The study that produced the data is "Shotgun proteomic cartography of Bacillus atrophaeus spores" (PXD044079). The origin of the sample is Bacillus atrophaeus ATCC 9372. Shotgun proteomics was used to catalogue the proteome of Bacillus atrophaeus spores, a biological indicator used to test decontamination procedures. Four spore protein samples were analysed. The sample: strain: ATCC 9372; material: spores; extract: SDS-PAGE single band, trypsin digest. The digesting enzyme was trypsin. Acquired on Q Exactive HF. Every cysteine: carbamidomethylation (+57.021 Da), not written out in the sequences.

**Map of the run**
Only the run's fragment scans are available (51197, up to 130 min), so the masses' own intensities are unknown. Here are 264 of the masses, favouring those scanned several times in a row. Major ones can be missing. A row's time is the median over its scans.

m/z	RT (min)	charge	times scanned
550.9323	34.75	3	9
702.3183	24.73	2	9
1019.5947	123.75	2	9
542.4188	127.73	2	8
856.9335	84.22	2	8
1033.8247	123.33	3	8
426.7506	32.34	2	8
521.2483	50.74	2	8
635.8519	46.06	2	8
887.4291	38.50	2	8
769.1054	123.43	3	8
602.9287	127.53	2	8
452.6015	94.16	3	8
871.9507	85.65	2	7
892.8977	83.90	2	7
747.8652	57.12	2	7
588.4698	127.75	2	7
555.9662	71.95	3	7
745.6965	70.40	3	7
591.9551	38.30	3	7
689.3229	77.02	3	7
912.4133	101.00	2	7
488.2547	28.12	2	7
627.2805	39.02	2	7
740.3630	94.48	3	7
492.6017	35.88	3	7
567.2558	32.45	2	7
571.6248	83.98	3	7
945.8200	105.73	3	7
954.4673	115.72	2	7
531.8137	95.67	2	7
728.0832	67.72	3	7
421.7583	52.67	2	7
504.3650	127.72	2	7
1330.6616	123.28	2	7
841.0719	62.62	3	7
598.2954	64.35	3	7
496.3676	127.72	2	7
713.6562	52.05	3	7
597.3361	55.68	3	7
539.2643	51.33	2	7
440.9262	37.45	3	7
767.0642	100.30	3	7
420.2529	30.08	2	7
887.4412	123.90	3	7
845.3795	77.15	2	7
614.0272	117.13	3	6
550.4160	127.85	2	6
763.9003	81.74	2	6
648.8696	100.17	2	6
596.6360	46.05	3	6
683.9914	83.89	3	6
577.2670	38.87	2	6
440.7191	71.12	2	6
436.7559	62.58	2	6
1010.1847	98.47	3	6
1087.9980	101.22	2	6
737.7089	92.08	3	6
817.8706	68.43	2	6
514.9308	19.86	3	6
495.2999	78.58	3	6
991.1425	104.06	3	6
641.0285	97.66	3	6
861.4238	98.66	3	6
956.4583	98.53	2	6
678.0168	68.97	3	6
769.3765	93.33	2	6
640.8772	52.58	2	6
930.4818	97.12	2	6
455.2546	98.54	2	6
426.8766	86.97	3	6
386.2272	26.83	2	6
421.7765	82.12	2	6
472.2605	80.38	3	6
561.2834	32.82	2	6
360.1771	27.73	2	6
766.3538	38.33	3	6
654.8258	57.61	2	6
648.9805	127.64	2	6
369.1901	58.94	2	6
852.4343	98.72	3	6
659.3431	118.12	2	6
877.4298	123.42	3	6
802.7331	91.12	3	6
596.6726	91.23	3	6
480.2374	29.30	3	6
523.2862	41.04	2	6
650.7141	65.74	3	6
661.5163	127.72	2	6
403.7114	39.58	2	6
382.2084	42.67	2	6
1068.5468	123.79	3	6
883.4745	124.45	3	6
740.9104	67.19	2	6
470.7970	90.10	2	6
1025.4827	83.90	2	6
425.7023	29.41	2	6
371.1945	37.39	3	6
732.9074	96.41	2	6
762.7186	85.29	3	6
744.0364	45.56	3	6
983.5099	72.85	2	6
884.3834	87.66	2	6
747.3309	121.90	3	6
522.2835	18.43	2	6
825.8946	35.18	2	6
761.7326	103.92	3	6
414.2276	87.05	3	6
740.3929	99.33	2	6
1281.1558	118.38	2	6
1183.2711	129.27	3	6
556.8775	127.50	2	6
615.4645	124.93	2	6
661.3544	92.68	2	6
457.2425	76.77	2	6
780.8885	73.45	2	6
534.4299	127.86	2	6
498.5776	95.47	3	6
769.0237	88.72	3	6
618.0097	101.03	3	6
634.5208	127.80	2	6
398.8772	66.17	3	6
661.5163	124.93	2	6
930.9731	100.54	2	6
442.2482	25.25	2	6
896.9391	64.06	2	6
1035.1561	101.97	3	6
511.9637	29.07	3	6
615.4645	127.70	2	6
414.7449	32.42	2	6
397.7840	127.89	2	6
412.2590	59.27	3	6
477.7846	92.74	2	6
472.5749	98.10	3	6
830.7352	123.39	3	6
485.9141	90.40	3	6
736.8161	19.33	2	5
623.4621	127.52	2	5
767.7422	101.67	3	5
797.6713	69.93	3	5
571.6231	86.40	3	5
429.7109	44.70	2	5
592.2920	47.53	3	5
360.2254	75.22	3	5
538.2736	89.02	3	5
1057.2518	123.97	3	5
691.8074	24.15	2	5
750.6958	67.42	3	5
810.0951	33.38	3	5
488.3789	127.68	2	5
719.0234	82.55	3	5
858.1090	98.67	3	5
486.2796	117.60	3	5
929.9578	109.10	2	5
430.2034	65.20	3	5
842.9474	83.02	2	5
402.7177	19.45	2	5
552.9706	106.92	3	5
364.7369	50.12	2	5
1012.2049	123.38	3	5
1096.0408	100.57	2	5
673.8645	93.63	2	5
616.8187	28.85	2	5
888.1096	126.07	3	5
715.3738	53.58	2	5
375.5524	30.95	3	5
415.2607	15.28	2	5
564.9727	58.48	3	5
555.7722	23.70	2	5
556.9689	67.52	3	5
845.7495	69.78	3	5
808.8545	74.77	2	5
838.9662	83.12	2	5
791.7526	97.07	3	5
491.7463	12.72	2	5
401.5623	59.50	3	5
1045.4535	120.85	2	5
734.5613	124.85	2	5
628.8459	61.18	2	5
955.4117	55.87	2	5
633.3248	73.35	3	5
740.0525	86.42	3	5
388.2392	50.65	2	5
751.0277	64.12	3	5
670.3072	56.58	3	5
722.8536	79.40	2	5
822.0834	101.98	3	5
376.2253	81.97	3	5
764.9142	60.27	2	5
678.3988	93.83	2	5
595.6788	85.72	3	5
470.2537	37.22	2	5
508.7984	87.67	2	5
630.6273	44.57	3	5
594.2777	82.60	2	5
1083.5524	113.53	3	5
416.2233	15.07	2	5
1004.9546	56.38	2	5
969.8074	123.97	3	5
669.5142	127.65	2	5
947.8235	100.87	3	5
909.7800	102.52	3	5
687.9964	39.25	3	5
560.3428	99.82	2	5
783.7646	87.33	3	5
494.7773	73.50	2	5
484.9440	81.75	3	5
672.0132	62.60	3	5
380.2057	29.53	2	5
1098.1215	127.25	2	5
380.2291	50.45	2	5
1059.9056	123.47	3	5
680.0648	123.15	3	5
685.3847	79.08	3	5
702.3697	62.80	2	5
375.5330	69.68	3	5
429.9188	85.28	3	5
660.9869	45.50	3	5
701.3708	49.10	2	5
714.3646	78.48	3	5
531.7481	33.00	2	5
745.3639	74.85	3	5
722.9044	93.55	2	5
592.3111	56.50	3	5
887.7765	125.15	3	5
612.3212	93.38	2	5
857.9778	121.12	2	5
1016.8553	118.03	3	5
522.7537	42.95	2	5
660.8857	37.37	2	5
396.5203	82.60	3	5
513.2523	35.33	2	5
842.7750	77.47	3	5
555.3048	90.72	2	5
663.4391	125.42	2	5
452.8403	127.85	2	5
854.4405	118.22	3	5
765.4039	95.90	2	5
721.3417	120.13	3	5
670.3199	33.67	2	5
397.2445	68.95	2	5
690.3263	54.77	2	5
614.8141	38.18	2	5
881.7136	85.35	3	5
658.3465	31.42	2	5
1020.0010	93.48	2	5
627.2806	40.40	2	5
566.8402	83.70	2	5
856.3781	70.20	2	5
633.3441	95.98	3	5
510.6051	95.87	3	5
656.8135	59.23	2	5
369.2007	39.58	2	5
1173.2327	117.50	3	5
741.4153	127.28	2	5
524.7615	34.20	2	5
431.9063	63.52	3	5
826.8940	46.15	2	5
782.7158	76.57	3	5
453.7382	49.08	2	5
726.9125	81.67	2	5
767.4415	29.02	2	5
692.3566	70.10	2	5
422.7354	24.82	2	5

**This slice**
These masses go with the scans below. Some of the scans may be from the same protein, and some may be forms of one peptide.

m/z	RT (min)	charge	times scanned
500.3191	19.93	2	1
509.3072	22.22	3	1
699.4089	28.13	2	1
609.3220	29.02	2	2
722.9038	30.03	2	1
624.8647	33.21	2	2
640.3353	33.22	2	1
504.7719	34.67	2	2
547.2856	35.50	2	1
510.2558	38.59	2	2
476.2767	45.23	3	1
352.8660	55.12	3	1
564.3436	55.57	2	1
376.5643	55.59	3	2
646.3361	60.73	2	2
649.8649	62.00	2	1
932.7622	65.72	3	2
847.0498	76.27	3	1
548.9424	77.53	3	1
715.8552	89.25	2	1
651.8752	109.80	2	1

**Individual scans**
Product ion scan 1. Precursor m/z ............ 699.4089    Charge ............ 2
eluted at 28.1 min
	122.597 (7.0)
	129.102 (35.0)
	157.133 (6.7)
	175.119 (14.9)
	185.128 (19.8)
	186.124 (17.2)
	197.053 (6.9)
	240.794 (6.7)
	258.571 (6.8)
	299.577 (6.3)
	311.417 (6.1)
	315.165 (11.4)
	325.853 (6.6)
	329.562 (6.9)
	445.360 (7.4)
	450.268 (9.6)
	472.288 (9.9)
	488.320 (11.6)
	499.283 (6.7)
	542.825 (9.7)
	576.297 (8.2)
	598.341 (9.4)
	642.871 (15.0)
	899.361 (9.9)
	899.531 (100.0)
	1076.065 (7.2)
Peptide: IAEGKPAKDVLTR
Certainty: near certain
From: Alkaline phosphatase 4 (BATR1942_02305, A0ABM5LUH3)
Fragment matches: {"a2": 157.133, "y1": 175.119, "b2": 185.128, "internal GK": 186.124, "internal EGK": 315.165, "y8 2+": 450.268, "y4": 488.320, "b5": 499.283, "y10 2+": 542.825, "y11-H2O 2+": 598.341, "y12 2+": 642.871, "y8": 899.531}

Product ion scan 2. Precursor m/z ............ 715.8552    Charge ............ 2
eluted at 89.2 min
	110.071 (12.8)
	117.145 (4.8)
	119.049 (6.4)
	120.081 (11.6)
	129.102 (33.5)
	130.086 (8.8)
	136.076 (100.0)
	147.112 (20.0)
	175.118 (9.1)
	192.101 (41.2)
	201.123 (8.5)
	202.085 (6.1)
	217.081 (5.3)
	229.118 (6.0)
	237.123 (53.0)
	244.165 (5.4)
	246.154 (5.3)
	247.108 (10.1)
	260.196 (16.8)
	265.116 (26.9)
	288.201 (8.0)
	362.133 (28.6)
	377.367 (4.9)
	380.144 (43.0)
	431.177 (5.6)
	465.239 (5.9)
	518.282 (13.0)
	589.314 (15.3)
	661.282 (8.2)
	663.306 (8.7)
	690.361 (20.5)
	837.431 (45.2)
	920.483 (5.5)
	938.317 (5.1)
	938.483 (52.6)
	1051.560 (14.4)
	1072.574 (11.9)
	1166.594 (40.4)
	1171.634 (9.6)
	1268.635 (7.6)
Peptide: YTDLTFTAEEIK
Certainty: near certain
From: Alkaline phosphatase 4 (BATR1942_02305, A0ABM5LUH3)
Fragment matches: {"imm. F": 120.081, "y1-H2O": 129.102, "y1-NH3": 130.086, "imm. Y": 136.076, "y1": 147.112, "internal DL-CO": 201.123, "internal TD": 217.081, "internal DL": 229.118, "a2": 237.123, "b2-H2O": 247.108, "y2": 260.196, "b2": 265.116, "b3-H2O": 362.133, "b3": 380.144, "internal TAEE": 431.177, "y4": 518.282, "y5": 589.314, "y6": 690.361, "y7": 837.431, "y8-H2O": 920.483, "y8": 938.483, "y9": 1051.560, "y10": 1166.594}

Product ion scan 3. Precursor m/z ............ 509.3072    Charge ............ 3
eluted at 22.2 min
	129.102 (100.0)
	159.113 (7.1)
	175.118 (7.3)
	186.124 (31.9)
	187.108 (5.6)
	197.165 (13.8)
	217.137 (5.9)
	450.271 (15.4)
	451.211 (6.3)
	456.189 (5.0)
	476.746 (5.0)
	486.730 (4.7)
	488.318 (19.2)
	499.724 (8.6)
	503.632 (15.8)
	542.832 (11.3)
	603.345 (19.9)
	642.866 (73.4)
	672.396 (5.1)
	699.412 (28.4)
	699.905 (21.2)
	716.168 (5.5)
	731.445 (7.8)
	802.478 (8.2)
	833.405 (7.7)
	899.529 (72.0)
Compared with scan 1, the neutral mass is about 128.10 Da heavier. Recurring here: scan 1's y1, y4, y8, y8 2+, y10 2+ and y12 2+.
Peptide: KIAEGKPAKDVLTR
Certainty: near certain
From: Alkaline phosphatase 4 (BATR1942_02305, A0ABM5LUH3)
Fragment matches: {"y1": 175.118, "y3-H2O 2+": 186.124, "y8 2+": 450.271, "y4": 488.318, "precursor-NH3 3+": 503.632, "y10 2+": 542.832, "y5": 603.345, "y12 2+": 642.866, "y13 2+": 699.412, "y6": 731.445, "y7": 802.478, "y8": 899.529}

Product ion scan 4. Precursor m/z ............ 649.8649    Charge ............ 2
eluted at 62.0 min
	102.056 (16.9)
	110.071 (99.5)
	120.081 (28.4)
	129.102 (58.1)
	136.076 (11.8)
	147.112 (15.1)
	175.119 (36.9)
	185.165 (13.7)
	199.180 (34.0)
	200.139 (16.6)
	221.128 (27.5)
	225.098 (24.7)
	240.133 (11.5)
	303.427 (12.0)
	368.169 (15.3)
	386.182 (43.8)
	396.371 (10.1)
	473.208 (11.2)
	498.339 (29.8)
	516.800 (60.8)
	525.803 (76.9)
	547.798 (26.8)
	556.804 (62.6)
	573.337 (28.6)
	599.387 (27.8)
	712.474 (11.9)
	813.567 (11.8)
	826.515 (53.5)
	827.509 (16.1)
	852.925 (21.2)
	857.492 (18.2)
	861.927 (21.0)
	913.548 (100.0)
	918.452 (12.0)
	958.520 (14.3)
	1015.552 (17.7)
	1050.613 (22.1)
Peptide: TFHSNITPILR
Certainty: near certain
From: Activator of protein kinase McsB (BATR1942_19030, A0ABM5M3F7)
Fragment matches: {"imm. H": 110.071, "imm. F": 120.081, "y1": 175.119, "a2": 221.128, "internal HS": 225.098, "b3-H2O": 368.169, "b3": 386.182, "b4": 473.208, "y4": 498.339, "y9-H2O 2+": 516.800, "y9 2+": 525.803, "y5": 599.387, "y6": 712.474, "y7": 826.515, "y8": 913.548, "y9": 1050.613}

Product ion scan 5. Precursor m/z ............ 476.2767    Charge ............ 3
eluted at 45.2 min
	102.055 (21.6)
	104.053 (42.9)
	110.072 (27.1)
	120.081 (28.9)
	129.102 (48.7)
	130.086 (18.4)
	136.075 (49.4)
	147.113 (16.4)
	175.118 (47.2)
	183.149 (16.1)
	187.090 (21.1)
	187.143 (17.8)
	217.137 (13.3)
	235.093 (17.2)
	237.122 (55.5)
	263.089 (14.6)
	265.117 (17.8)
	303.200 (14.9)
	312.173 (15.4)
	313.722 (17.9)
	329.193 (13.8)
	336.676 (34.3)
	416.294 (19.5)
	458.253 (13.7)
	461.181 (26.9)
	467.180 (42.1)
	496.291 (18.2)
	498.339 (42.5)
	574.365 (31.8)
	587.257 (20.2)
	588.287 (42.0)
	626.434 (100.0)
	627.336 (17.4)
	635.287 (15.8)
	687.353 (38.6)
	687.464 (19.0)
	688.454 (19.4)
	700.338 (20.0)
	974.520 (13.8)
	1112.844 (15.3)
Peptide: TFHSNITPILRK
Certainty: very likely
From: Activator of protein kinase McsB (BATR1942_19030, A0ABM5M3F7)
Fragment matches: {"imm. H": 110.072, "imm. F": 120.081, "y1-H2O": 129.102, "y1-NH3": 130.086, "y1": 147.113, "y5 2+": 313.722, "y3": 416.294, "b5": 587.257, "y5": 626.434, "b6": 700.338}

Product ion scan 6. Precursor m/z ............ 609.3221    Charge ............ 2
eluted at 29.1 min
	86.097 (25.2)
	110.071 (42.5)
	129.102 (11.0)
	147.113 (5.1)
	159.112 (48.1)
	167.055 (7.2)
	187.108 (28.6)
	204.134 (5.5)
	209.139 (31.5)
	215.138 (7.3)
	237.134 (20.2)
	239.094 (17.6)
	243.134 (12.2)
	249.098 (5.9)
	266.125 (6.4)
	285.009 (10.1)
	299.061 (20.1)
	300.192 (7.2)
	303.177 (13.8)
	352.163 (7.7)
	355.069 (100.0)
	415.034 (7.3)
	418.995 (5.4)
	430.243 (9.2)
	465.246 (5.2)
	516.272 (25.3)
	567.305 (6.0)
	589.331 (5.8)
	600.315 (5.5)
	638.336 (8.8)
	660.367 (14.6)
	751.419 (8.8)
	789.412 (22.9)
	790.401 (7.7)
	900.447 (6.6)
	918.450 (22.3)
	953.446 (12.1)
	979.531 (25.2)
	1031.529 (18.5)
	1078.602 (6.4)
Peptide: SVLEEAKEQGK
Certainty: near certain
From: Alkaline phosphatase 4 (BATR1942_02305, A0ABM5LUH3)
Fragment matches: {"imm. L/I": 86.097, "y1-H2O": 129.102, "y1": 147.113, "a2": 159.112, "b2": 187.108, "y2": 204.134, "b3": 300.192, "y9 2+": 516.272, "y5": 589.331, "precursor-H2O 2+": 600.315, "y6": 660.367, "y7": 789.412, "y8-H2O": 900.447, "y8": 918.450, "y9": 1031.529}

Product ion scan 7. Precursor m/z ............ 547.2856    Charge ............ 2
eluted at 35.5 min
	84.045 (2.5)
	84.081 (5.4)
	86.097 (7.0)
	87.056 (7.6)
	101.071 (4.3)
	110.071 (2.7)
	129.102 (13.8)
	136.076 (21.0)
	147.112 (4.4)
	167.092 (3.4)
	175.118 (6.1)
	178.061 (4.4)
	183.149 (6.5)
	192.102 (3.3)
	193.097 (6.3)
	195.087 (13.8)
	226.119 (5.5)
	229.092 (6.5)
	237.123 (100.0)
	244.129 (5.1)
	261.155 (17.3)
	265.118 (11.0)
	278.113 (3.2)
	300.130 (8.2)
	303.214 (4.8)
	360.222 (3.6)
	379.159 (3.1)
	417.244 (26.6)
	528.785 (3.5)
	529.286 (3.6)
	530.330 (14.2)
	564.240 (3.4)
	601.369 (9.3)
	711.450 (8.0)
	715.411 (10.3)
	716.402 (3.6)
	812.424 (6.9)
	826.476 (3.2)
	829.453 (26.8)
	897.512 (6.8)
Peptide: TYNNAIGVNK
Certainty: near certain
From: Alkaline phosphatase 4 (BATR1942_02305, A0ABM5LUH3)
Fragment matches: {"imm. K-NH3": 84.081, "imm. L/I": 86.097, "imm. N": 87.056, "y1-H2O": 129.102, "imm. Y": 136.076, "y1": 147.112, "internal NN": 229.092, "a2": 237.123, "y2-NH3": 244.129, "y2": 261.155, "b2": 265.118, "internal YN": 278.113, "internal NNA": 300.130, "y3": 360.222, "b3": 379.159, "y4": 417.244, "y5": 530.330, "b5": 564.240, "y6": 601.369, "y7": 715.411, "y8-NH3": 812.424, "y8": 829.453}

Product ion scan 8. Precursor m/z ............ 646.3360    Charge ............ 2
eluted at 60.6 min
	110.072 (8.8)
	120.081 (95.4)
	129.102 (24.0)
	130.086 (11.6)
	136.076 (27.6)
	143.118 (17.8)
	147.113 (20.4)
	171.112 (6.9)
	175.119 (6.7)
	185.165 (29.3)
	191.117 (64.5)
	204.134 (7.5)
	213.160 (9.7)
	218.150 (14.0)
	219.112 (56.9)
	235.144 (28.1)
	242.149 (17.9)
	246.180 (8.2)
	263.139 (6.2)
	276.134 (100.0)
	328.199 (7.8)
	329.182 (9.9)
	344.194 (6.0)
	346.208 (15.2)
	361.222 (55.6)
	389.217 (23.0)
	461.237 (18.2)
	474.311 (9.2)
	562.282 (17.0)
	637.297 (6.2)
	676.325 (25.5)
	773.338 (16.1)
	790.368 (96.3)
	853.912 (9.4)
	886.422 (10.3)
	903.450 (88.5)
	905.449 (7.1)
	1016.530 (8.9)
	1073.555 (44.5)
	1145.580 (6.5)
Peptide: FAGLINNTDQAK
Certainty: near certain
From: Alkaline phosphatase 4 (BATR1942_02305, A0ABM5LUH3)
Fragment matches: {"imm. F": 120.081, "y1-H2O": 129.102, "y1-NH3": 130.086, "internal GL-CO": 143.118, "y1": 147.113, "internal GL": 171.112, "a2": 191.117, "y2": 218.150, "b2": 219.112, "internal AGL": 242.149, "b3": 276.134, "y3-H2O": 328.199, "y3-NH3": 329.182, "y3": 346.208, "a4": 361.222, "b4": 389.217, "y4": 461.237, "y5": 562.282, "y6": 676.325, "y7-NH3": 773.338, "y7": 790.368, "y8-NH3": 886.422, "y8": 903.450, "y9": 1016.530, "y10": 1073.555}

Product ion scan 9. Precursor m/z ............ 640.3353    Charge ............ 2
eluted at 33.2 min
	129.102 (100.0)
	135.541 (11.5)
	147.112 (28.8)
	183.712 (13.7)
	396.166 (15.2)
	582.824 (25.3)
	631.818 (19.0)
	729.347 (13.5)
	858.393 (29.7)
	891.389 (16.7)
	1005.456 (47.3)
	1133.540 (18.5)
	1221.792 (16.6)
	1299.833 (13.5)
Peptide: DRNLTEEFKK
Certainty: near certain
From: Alkaline phosphatase 4 (BATR1942_02305, A0ABM5LUH3)
Fragment matches: {"y1-H2O": 129.102, "y1": 147.112, "y9 2+": 582.824, "precursor-NH3 2+": 631.818, "b6": 729.347, "b7": 858.393, "b8": 1005.456, "b9": 1133.540}

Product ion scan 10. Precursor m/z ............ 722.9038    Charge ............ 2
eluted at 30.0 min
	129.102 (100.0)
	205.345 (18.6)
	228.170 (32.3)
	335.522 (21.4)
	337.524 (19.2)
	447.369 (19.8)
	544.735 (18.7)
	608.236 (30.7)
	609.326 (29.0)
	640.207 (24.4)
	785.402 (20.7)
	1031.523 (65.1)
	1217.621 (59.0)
Peptide: VKSVLEEAKEQGK
Certainty: toss-up
From: Alkaline phosphatase 4 (BATR1942_02305, A0ABM5LUH3), if the peptide is right
Fragment matches: {"y1-H2O": 129.102, "b2": 228.170, "y11 2+": 609.326, "y9": 1031.523, "y11": 1217.621}

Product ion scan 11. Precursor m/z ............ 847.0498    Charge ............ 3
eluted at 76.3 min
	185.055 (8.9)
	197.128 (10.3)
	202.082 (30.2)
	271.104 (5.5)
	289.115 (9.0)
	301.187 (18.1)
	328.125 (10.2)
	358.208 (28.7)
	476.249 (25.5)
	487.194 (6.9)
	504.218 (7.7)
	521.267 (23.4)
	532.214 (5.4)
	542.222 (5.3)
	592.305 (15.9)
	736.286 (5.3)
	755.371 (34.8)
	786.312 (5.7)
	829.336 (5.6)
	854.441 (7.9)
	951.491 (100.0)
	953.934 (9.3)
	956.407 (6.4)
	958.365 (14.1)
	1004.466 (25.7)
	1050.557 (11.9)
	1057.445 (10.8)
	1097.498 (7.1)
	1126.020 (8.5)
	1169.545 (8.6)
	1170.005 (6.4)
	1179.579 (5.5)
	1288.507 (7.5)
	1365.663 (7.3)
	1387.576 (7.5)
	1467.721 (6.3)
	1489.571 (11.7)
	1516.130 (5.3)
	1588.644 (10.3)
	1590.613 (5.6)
Peptide: SNSGWTSTDHTGEEVPVYAYGPGK
Certainty: near certain
From: Alkaline phosphatase 4 (BATR1942_02305, A0ABM5LUH3)
Fragment matches: {"b2-NH3": 185.055, "internal VP": 197.128, "b2": 202.082, "b3-H2O": 271.104, "b3": 289.115, "y3": 301.187, "b4-H2O": 328.125, "y4": 358.208, "y9 2+": 476.249, "a5": 504.218, "y5": 521.267, "b5": 532.214, "y6": 592.305, "b14-H2O 2+": 736.286, "y7": 755.371, "b15-NH3 2+": 786.312, "y8": 854.441, "y9": 951.491, "y18 2+": 953.934, "y19 2+": 1004.466, "y10": 1050.557, "y20 2+": 1097.498, "y21 2+": 1126.020, "y22 2+": 1169.545, "y13": 1365.663, "b14": 1489.571, "b15": 1588.644}

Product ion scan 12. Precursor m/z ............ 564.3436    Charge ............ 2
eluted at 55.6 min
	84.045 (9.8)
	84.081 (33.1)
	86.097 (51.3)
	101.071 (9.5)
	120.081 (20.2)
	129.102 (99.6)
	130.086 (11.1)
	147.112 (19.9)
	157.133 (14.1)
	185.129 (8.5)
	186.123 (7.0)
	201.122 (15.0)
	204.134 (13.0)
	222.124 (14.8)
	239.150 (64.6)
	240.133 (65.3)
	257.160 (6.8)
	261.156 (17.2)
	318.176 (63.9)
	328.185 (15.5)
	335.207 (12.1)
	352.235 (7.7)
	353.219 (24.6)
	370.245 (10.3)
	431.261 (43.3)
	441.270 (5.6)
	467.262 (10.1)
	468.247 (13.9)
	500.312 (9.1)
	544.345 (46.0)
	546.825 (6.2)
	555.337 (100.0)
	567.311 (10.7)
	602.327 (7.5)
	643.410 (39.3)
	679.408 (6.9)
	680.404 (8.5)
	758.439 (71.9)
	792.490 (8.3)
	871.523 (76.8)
Peptide: QKIDVLLGGGK
Certainty: near certain
From: Alkaline phosphatase 4 (BATR1942_02305, A0ABM5LUH3)
Fragment matches: {"imm. Q-NH3": 84.045, "imm. K-NH3": 84.081, "imm. L/I": 86.097, "a1": 101.071, "y1-H2O": 129.102, "y1-NH3": 130.086, "y1": 147.112, "y2-H2O": 186.123, "y2": 204.134, "b2-H2O": 239.150, "b2-NH3": 240.133, "b2": 257.160, "y3": 261.156, "y4": 318.176, "internal IDV": 328.185, "b3-H2O": 352.235, "b3-NH3": 353.219, "b3": 370.245, "y5": 431.261, "internal IDVL": 441.270, "b4-H2O": 467.262, "b4-NH3": 468.247, "y10 2+": 500.312, "y6": 544.345, "precursor-H2O 2+": 555.337, "b5-NH3": 567.311, "y7": 643.410, "b6-H2O": 679.408, "b6-NH3": 680.404, "y8": 758.439, "b7-H2O": 792.490, "y9": 871.523}

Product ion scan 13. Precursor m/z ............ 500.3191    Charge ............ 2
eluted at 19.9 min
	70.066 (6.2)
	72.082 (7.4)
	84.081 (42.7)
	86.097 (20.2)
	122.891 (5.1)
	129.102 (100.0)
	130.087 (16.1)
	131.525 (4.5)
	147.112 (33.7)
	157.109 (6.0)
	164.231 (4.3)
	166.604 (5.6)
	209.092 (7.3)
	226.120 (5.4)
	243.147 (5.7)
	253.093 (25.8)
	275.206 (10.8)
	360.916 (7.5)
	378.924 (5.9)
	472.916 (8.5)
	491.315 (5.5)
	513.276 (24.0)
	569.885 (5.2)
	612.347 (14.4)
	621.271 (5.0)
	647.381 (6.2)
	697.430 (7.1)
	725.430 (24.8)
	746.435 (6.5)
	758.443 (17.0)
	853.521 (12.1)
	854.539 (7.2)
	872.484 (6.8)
Peptide: RQIDVLKK
Certainty: near certain
From: Activator of protein kinase McsB (BATR1942_19030, A0ABM5M3F7)
Fragment matches: {"imm. V": 72.082, "imm. K-NH3": 84.081, "imm. L/I": 86.097, "y1-H2O": 129.102, "y1-NH3": 130.087, "y1": 147.112, "y2": 275.206, "precursor-H2O 2+": 491.315, "b4": 513.276, "b5": 612.347, "a6": 697.430, "b6": 725.430, "b7": 853.521}

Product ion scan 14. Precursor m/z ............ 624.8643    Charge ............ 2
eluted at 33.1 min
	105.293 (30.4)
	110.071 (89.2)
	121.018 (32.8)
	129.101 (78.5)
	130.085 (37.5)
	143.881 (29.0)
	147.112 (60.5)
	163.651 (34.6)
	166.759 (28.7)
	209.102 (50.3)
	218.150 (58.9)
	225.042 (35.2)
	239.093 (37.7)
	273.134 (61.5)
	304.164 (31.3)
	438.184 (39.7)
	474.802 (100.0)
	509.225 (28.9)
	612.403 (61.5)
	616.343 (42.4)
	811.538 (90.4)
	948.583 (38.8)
Peptide: NWHAKPILAAK
Certainty: near certain
From: Alkaline phosphatase 4 (BATR1942_02305, A0ABM5LUH3)
Fragment matches: {"imm. H": 110.071, "y1-H2O": 129.101, "y1-NH3": 130.085, "y1": 147.112, "internal HA": 209.102, "y2": 218.150, "a2": 273.134, "b3": 438.184, "y9 2+": 474.802, "b4": 509.225, "y6": 612.403, "precursor-NH3 2+": 616.343, "y8": 811.538, "y9": 948.583}

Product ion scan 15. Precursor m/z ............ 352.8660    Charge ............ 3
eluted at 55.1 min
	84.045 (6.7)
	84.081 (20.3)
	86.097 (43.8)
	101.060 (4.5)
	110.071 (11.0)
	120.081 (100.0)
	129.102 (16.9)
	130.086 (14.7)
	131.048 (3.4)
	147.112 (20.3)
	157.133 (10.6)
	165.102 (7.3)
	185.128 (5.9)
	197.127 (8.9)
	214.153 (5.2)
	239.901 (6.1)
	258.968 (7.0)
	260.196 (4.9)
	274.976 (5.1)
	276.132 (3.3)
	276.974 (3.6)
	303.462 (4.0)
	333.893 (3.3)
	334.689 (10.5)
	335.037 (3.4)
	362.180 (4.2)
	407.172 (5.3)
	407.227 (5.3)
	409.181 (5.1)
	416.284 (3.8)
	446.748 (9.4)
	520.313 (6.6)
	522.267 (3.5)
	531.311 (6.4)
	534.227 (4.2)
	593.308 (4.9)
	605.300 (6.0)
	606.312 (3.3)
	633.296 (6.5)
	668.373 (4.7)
Peptide: FQLHDGVLK
Certainty: near certain
From: ABC transporter (ATP-binding protein) (BATR1942_12980, A0ABM5M0I6)
Fragment matches: {"imm. Q-NH3": 84.045, "imm. K-NH3": 84.081, "imm. L/I": 86.097, "imm. H": 110.071, "imm. F": 120.081, "y1-H2O": 129.102, "y1-NH3": 130.086, "y1": 147.112, "y2": 260.196, "b2": 276.132, "y6 2+": 334.689, "internal HDGV": 409.181, "y4": 416.284, "y8-NH3 2+": 446.748, "y5": 531.311, "y6": 668.373}

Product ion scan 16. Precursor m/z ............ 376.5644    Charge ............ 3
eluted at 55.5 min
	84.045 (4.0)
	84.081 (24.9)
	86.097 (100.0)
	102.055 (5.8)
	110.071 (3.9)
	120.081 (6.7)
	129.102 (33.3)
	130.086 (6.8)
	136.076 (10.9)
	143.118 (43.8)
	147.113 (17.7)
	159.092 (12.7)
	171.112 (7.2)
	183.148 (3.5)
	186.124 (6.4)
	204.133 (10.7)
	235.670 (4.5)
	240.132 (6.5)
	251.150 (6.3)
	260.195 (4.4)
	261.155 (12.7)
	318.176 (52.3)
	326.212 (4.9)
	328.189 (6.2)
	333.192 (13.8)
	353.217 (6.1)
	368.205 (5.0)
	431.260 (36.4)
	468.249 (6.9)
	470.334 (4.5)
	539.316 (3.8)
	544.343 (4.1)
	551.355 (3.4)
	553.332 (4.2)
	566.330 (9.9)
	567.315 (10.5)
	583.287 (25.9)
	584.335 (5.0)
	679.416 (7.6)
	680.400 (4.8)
The same neutral mass as scan 12, at another charge and at about the same time. Recurring here: scan 12's y1, y2, y3, y4, y5 and y6.
Peptide: QKIDVLLGGGK
Certainty: near certain
From: Alkaline phosphatase 4 (BATR1942_02305, A0ABM5LUH3)
Fragment matches: {"imm. Q-NH3": 84.045, "imm. K-NH3": 84.081, "imm. L/I": 86.097, "b2-H2O 2+": 120.081, "y1-H2O": 129.102, "y1-NH3": 130.086, "internal LG-CO": 143.118, "y1": 147.113, "internal LG": 171.112, "y2-H2O": 186.124, "y2": 204.133, "b2-NH3": 240.132, "y3": 261.155, "y4": 318.176, "internal IDV": 328.189, "b3-NH3": 353.217, "y5": 431.260, "b4-NH3": 468.249, "y6": 544.343, "b5-H2O": 566.330, "b5-NH3": 567.315, "b5": 584.335, "b6-H2O": 679.416, "b6-NH3": 680.400}

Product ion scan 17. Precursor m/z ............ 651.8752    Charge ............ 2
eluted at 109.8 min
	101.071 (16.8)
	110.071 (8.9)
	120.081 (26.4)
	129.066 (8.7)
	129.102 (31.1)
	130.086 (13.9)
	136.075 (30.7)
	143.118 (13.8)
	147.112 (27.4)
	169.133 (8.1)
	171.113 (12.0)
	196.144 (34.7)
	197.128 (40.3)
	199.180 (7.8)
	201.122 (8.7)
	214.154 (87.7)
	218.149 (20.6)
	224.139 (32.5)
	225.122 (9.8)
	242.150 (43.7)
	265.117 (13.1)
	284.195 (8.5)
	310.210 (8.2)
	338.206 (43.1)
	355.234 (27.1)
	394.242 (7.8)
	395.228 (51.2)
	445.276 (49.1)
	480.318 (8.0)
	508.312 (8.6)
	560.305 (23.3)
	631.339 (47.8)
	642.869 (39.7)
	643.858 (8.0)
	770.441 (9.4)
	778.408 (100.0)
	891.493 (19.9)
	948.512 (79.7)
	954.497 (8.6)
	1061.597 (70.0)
Peptide: QLLGLFADGGLAK
Certainty: near certain
From: Alkaline phosphatase 4 (BATR1942_02305, A0ABM5LUH3)
Fragment matches: {"a1": 101.071, "imm. F": 120.081, "y1-H2O": 129.102, "y1-NH3": 130.086, "internal LG-CO": 143.118, "y1": 147.112, "internal LG": 171.113, "y2-NH3": 201.122, "a2": 214.154, "y2": 218.149, "b2-H2O": 224.139, "b2-NH3": 225.122, "b2": 242.150, "internal LLG": 284.195, "b3-NH3": 338.206, "b3": 355.234, "b4-H2O": 394.242, "b4-NH3": 395.228, "y5": 445.276, "b5-NH3": 508.312, "y6": 560.305, "y7": 631.339, "precursor-H2O 2+": 642.869, "y8": 778.408, "y9": 891.493, "y10": 948.512, "b10-H2O": 954.497, "y11": 1061.597}

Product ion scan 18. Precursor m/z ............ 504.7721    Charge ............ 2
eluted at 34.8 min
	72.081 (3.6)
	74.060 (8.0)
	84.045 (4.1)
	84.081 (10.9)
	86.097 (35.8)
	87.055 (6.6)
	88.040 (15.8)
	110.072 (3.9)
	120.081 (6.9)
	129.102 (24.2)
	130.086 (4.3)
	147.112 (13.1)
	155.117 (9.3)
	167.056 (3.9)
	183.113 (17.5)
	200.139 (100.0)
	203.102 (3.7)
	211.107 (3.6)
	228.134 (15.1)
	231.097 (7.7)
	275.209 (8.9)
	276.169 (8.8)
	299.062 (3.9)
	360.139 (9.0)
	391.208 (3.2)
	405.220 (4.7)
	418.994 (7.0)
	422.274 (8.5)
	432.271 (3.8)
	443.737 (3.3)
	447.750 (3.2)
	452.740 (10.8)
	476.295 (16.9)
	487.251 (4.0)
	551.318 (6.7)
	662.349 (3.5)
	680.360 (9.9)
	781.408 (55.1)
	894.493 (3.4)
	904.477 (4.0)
Peptide: NLTEEFKK
Certainty: near certain
From: Alkaline phosphatase 4 (BATR1942_02305, A0ABM5LUH3)
Fragment matches: {"imm. T": 74.060, "imm. E-H2O": 84.045, "imm. K-NH3": 84.081, "imm. L/I": 86.097, "a1": 87.055, "imm. F": 120.081, "y1-H2O": 129.102, "y1-NH3": 130.086, "y1": 147.112, "a2": 200.139, "internal TE-CO": 203.102, "b2-NH3": 211.107, "b2": 228.134, "internal TE": 231.097, "y2": 275.209, "internal FK": 276.169, "internal TEE": 360.139, "y6 2+": 391.208, "y3": 422.274, "y7 2+": 447.750, "y4": 551.318, "y5-H2O": 662.349, "y5": 680.360, "y6": 781.408, "y7": 894.493}

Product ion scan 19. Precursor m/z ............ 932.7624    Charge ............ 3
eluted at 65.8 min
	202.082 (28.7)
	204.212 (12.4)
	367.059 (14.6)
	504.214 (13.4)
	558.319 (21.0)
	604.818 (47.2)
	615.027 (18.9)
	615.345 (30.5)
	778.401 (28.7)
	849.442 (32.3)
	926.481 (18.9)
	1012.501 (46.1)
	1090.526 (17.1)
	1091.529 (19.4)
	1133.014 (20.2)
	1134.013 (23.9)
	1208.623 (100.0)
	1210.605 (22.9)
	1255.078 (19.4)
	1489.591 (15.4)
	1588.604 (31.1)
Against scan 11, the neutral mass is about 257.14 Da heavier. The peaks in common include that scan's b2 and b14. Moved by the same mass: that scan's y3 to 558.319 (y5 here), y4 to 615.345 (y6 here), y5 to 778.401 (y7 here), y6 to 849.442 (y8 here), y7 to 1012.501 (y9 here).
Peptide: SNSGWTSTDHTGEEVPVYAYGPGKEK
Certainty: very likely
From: Alkaline phosphatase 4 (BATR1942_02305, A0ABM5LUH3)
Fragment matches: {"b2": 202.082, "y5": 558.319, "y11 2+": 604.818, "y6": 615.345, "y7": 778.401, "y8": 849.442, "y9": 1012.501, "y21 2+": 1133.014, "y11": 1208.623, "b14": 1489.591}

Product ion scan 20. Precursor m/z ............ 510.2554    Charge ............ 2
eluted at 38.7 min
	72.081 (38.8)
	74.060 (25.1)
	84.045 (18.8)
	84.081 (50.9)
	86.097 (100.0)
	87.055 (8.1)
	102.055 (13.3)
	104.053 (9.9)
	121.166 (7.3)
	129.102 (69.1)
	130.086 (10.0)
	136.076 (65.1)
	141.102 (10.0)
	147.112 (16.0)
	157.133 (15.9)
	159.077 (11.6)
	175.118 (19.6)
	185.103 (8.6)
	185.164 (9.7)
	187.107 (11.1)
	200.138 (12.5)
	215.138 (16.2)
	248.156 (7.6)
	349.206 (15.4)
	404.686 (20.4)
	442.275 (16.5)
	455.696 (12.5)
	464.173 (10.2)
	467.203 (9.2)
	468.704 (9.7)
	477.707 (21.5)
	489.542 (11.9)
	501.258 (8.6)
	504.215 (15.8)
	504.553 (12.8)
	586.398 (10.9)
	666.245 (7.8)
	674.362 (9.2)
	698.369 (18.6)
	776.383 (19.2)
Peptide: TGYSYVTTK
Certainty: near certain
From: Alkaline phosphatase 4 (BATR1942_02305, A0ABM5LUH3)
Fragment matches: {"imm. V": 72.081, "a1": 74.060, "imm. K-NH3": 84.081, "y1-H2O": 129.102, "y1-NH3": 130.086, "imm. Y": 136.076, "y1": 147.112, "b2": 159.077, "y2": 248.156, "y3": 349.206, "y6": 698.369}

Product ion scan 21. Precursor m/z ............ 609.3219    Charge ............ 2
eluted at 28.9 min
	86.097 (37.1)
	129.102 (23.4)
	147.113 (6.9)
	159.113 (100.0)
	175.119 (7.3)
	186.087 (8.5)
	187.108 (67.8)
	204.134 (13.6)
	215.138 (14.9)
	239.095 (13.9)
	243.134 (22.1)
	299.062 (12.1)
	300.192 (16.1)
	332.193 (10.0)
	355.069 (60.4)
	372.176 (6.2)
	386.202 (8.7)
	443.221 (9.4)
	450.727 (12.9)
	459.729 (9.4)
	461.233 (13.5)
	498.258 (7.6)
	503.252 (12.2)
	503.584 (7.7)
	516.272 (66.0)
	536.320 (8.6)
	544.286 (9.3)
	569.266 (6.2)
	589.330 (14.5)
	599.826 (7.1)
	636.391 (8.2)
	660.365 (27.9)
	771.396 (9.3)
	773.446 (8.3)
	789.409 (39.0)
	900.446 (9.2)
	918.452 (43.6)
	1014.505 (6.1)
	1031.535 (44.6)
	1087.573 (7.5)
Same precursor as scan 6 and at about the same time. Shared peaks include that scan's y1, y2, y5, y6, y7, y8, y9 and y9 2+.
Peptide: SVLEEAKEQGK
Certainty: near certain
From: Alkaline phosphatase 4 (BATR1942_02305, A0ABM5LUH3)
Fragment matches: {"imm. L/I": 86.097, "y1-H2O": 129.102, "y1": 147.113, "a2": 159.113, "internal QG": 186.087, "b2": 187.108, "y2": 204.134, "internal LE-CO": 215.138, "internal LE": 243.134, "b3": 300.192, "y3": 332.193, "internal LEE": 372.176, "y7-H2O 2+": 386.202, "y4-H2O": 443.221, "y8-H2O 2+": 450.727, "y8 2+": 459.729, "y4": 461.233, "y9 2+": 516.272, "y5": 589.330, "y6": 660.365, "y7-H2O": 771.396, "y7": 789.409, "y8-H2O": 900.446, "y8": 918.452, "b9": 1014.505, "y9": 1031.535}

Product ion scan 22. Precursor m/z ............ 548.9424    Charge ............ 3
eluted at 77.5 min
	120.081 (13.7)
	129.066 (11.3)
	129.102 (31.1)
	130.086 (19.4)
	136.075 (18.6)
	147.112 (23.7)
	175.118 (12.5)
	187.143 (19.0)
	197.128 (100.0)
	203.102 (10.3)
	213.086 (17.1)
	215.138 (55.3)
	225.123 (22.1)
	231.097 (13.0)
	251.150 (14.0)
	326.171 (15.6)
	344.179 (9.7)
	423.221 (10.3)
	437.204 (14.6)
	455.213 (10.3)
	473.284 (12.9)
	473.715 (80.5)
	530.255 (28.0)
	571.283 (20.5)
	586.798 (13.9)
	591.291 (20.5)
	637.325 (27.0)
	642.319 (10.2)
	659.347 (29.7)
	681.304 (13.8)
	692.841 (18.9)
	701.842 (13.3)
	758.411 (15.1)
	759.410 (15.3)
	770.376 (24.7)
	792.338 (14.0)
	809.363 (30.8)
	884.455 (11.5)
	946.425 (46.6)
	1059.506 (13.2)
Peptide: ELETLIHQEEFEK
Certainty: near certain
From: Activator of protein kinase McsB (BATR1942_19030, A0ABM5M3F7)
Fragment matches: {"imm. F": 120.081, "y1-H2O": 129.102, "y1-NH3": 130.086, "y1": 147.112, "internal ET-CO": 203.102, "internal ET-H2O": 213.086, "a2": 215.138, "b2-H2O": 225.123, "internal ET": 231.097, "internal IH": 251.150, "a3": 344.179, "y3": 423.221, "b4-H2O": 455.213, "y7 2+": 473.715, "y8 2+": 530.255, "y9 2+": 586.798, "y10 2+": 637.325, "y5": 681.304, "y11-H2O 2+": 692.841, "y11 2+": 701.842, "y6-NH3": 792.338, "y6": 809.363, "y7": 946.425, "y8": 1059.506}
Further peaks fit a co-eluting peptide: RADLDAQLVADNIAR [z=3] - y1 175.118, y4 473.284, b5 571.283, b6 642.319, y6 659.347, y7 758.411, b7 770.376

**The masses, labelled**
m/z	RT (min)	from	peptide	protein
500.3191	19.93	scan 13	RQIDVLKK	Activator of protein kinase McsB (A0ABM5M3F7)
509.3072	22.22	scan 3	KIAEGKPAKDVLTR	Alkaline phosphatase 4 (A0ABM5LUH3)
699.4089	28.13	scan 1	IAEGKPAKDVLTR	Alkaline phosphatase 4 (A0ABM5LUH3)
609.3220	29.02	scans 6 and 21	SVLEEAKEQGK	Alkaline phosphatase 4 (A0ABM5LUH3)
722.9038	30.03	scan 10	VKSVLEEAKEQGK (uncertain)	Alkaline phosphatase 4 (A0ABM5LUH3), if the peptide is right
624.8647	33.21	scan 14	NWHAKPILAAK	Alkaline phosphatase 4 (A0ABM5LUH3)
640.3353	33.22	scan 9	DRNLTEEFKK	Alkaline phosphatase 4 (A0ABM5LUH3)
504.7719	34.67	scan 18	NLTEEFKK	Alkaline phosphatase 4 (A0ABM5LUH3)
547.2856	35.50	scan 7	TYNNAIGVNK	Alkaline phosphatase 4 (A0ABM5LUH3)
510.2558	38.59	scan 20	TGYSYVTTK	Alkaline phosphatase 4 (A0ABM5LUH3)
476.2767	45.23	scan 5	TFHSNITPILRK	Activator of protein kinase McsB (A0ABM5M3F7)
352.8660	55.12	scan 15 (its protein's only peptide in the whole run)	FQLHDGVLK	ABC transporter (ATP-binding protein) (A0ABM5M0I6) (rests on one peptide)
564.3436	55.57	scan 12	QKIDVLLGGGK	Alkaline phosphatase 4 (A0ABM5LUH3)
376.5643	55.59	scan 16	QKIDVLLGGGK	Alkaline phosphatase 4 (A0ABM5LUH3)
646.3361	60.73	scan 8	FAGLINNTDQAK	Alkaline phosphatase 4 (A0ABM5LUH3)
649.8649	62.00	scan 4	TFHSNITPILR	Activator of protein kinase McsB (A0ABM5M3F7)
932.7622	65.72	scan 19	SNSGWTSTDHTGEEVPVYAYGPGKEK	Alkaline phosphatase 4 (A0ABM5LUH3)
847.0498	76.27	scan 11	SNSGWTSTDHTGEEVPVYAYGPGK	Alkaline phosphatase 4 (A0ABM5LUH3)
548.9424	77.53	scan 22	ELETLIHQEEFEK	Activator of protein kinase McsB (A0ABM5M3F7)
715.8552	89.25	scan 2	YTDLTFTAEEIK	Alkaline phosphatase 4 (A0ABM5LUH3)
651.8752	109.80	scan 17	QLLGLFADGGLAK	Alkaline phosphatase 4 (A0ABM5LUH3)

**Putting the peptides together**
- Scans 1, 2, 3, 6, 7, 8, 9, 11, 12, 14, 16, 17, 18, 19, 20 and 21: 14 peptides of Alkaline phosphatase 4 (BATR1942_02305, A0ABM5LUH3). These scans cover residues 118-127, 134-144, 188-198, 205-223, 233-245, 341-351, 360-385 and 411-448 of its 458 residues. Scan 10 may belong here too.
- Scans 4, 5, 13 and 22: 4 peptides of Activator of protein kinase McsB (BATR1942_19030, A0ABM5M3F7). These scans cover residues 46-57 and 81-101 of its 126 residues.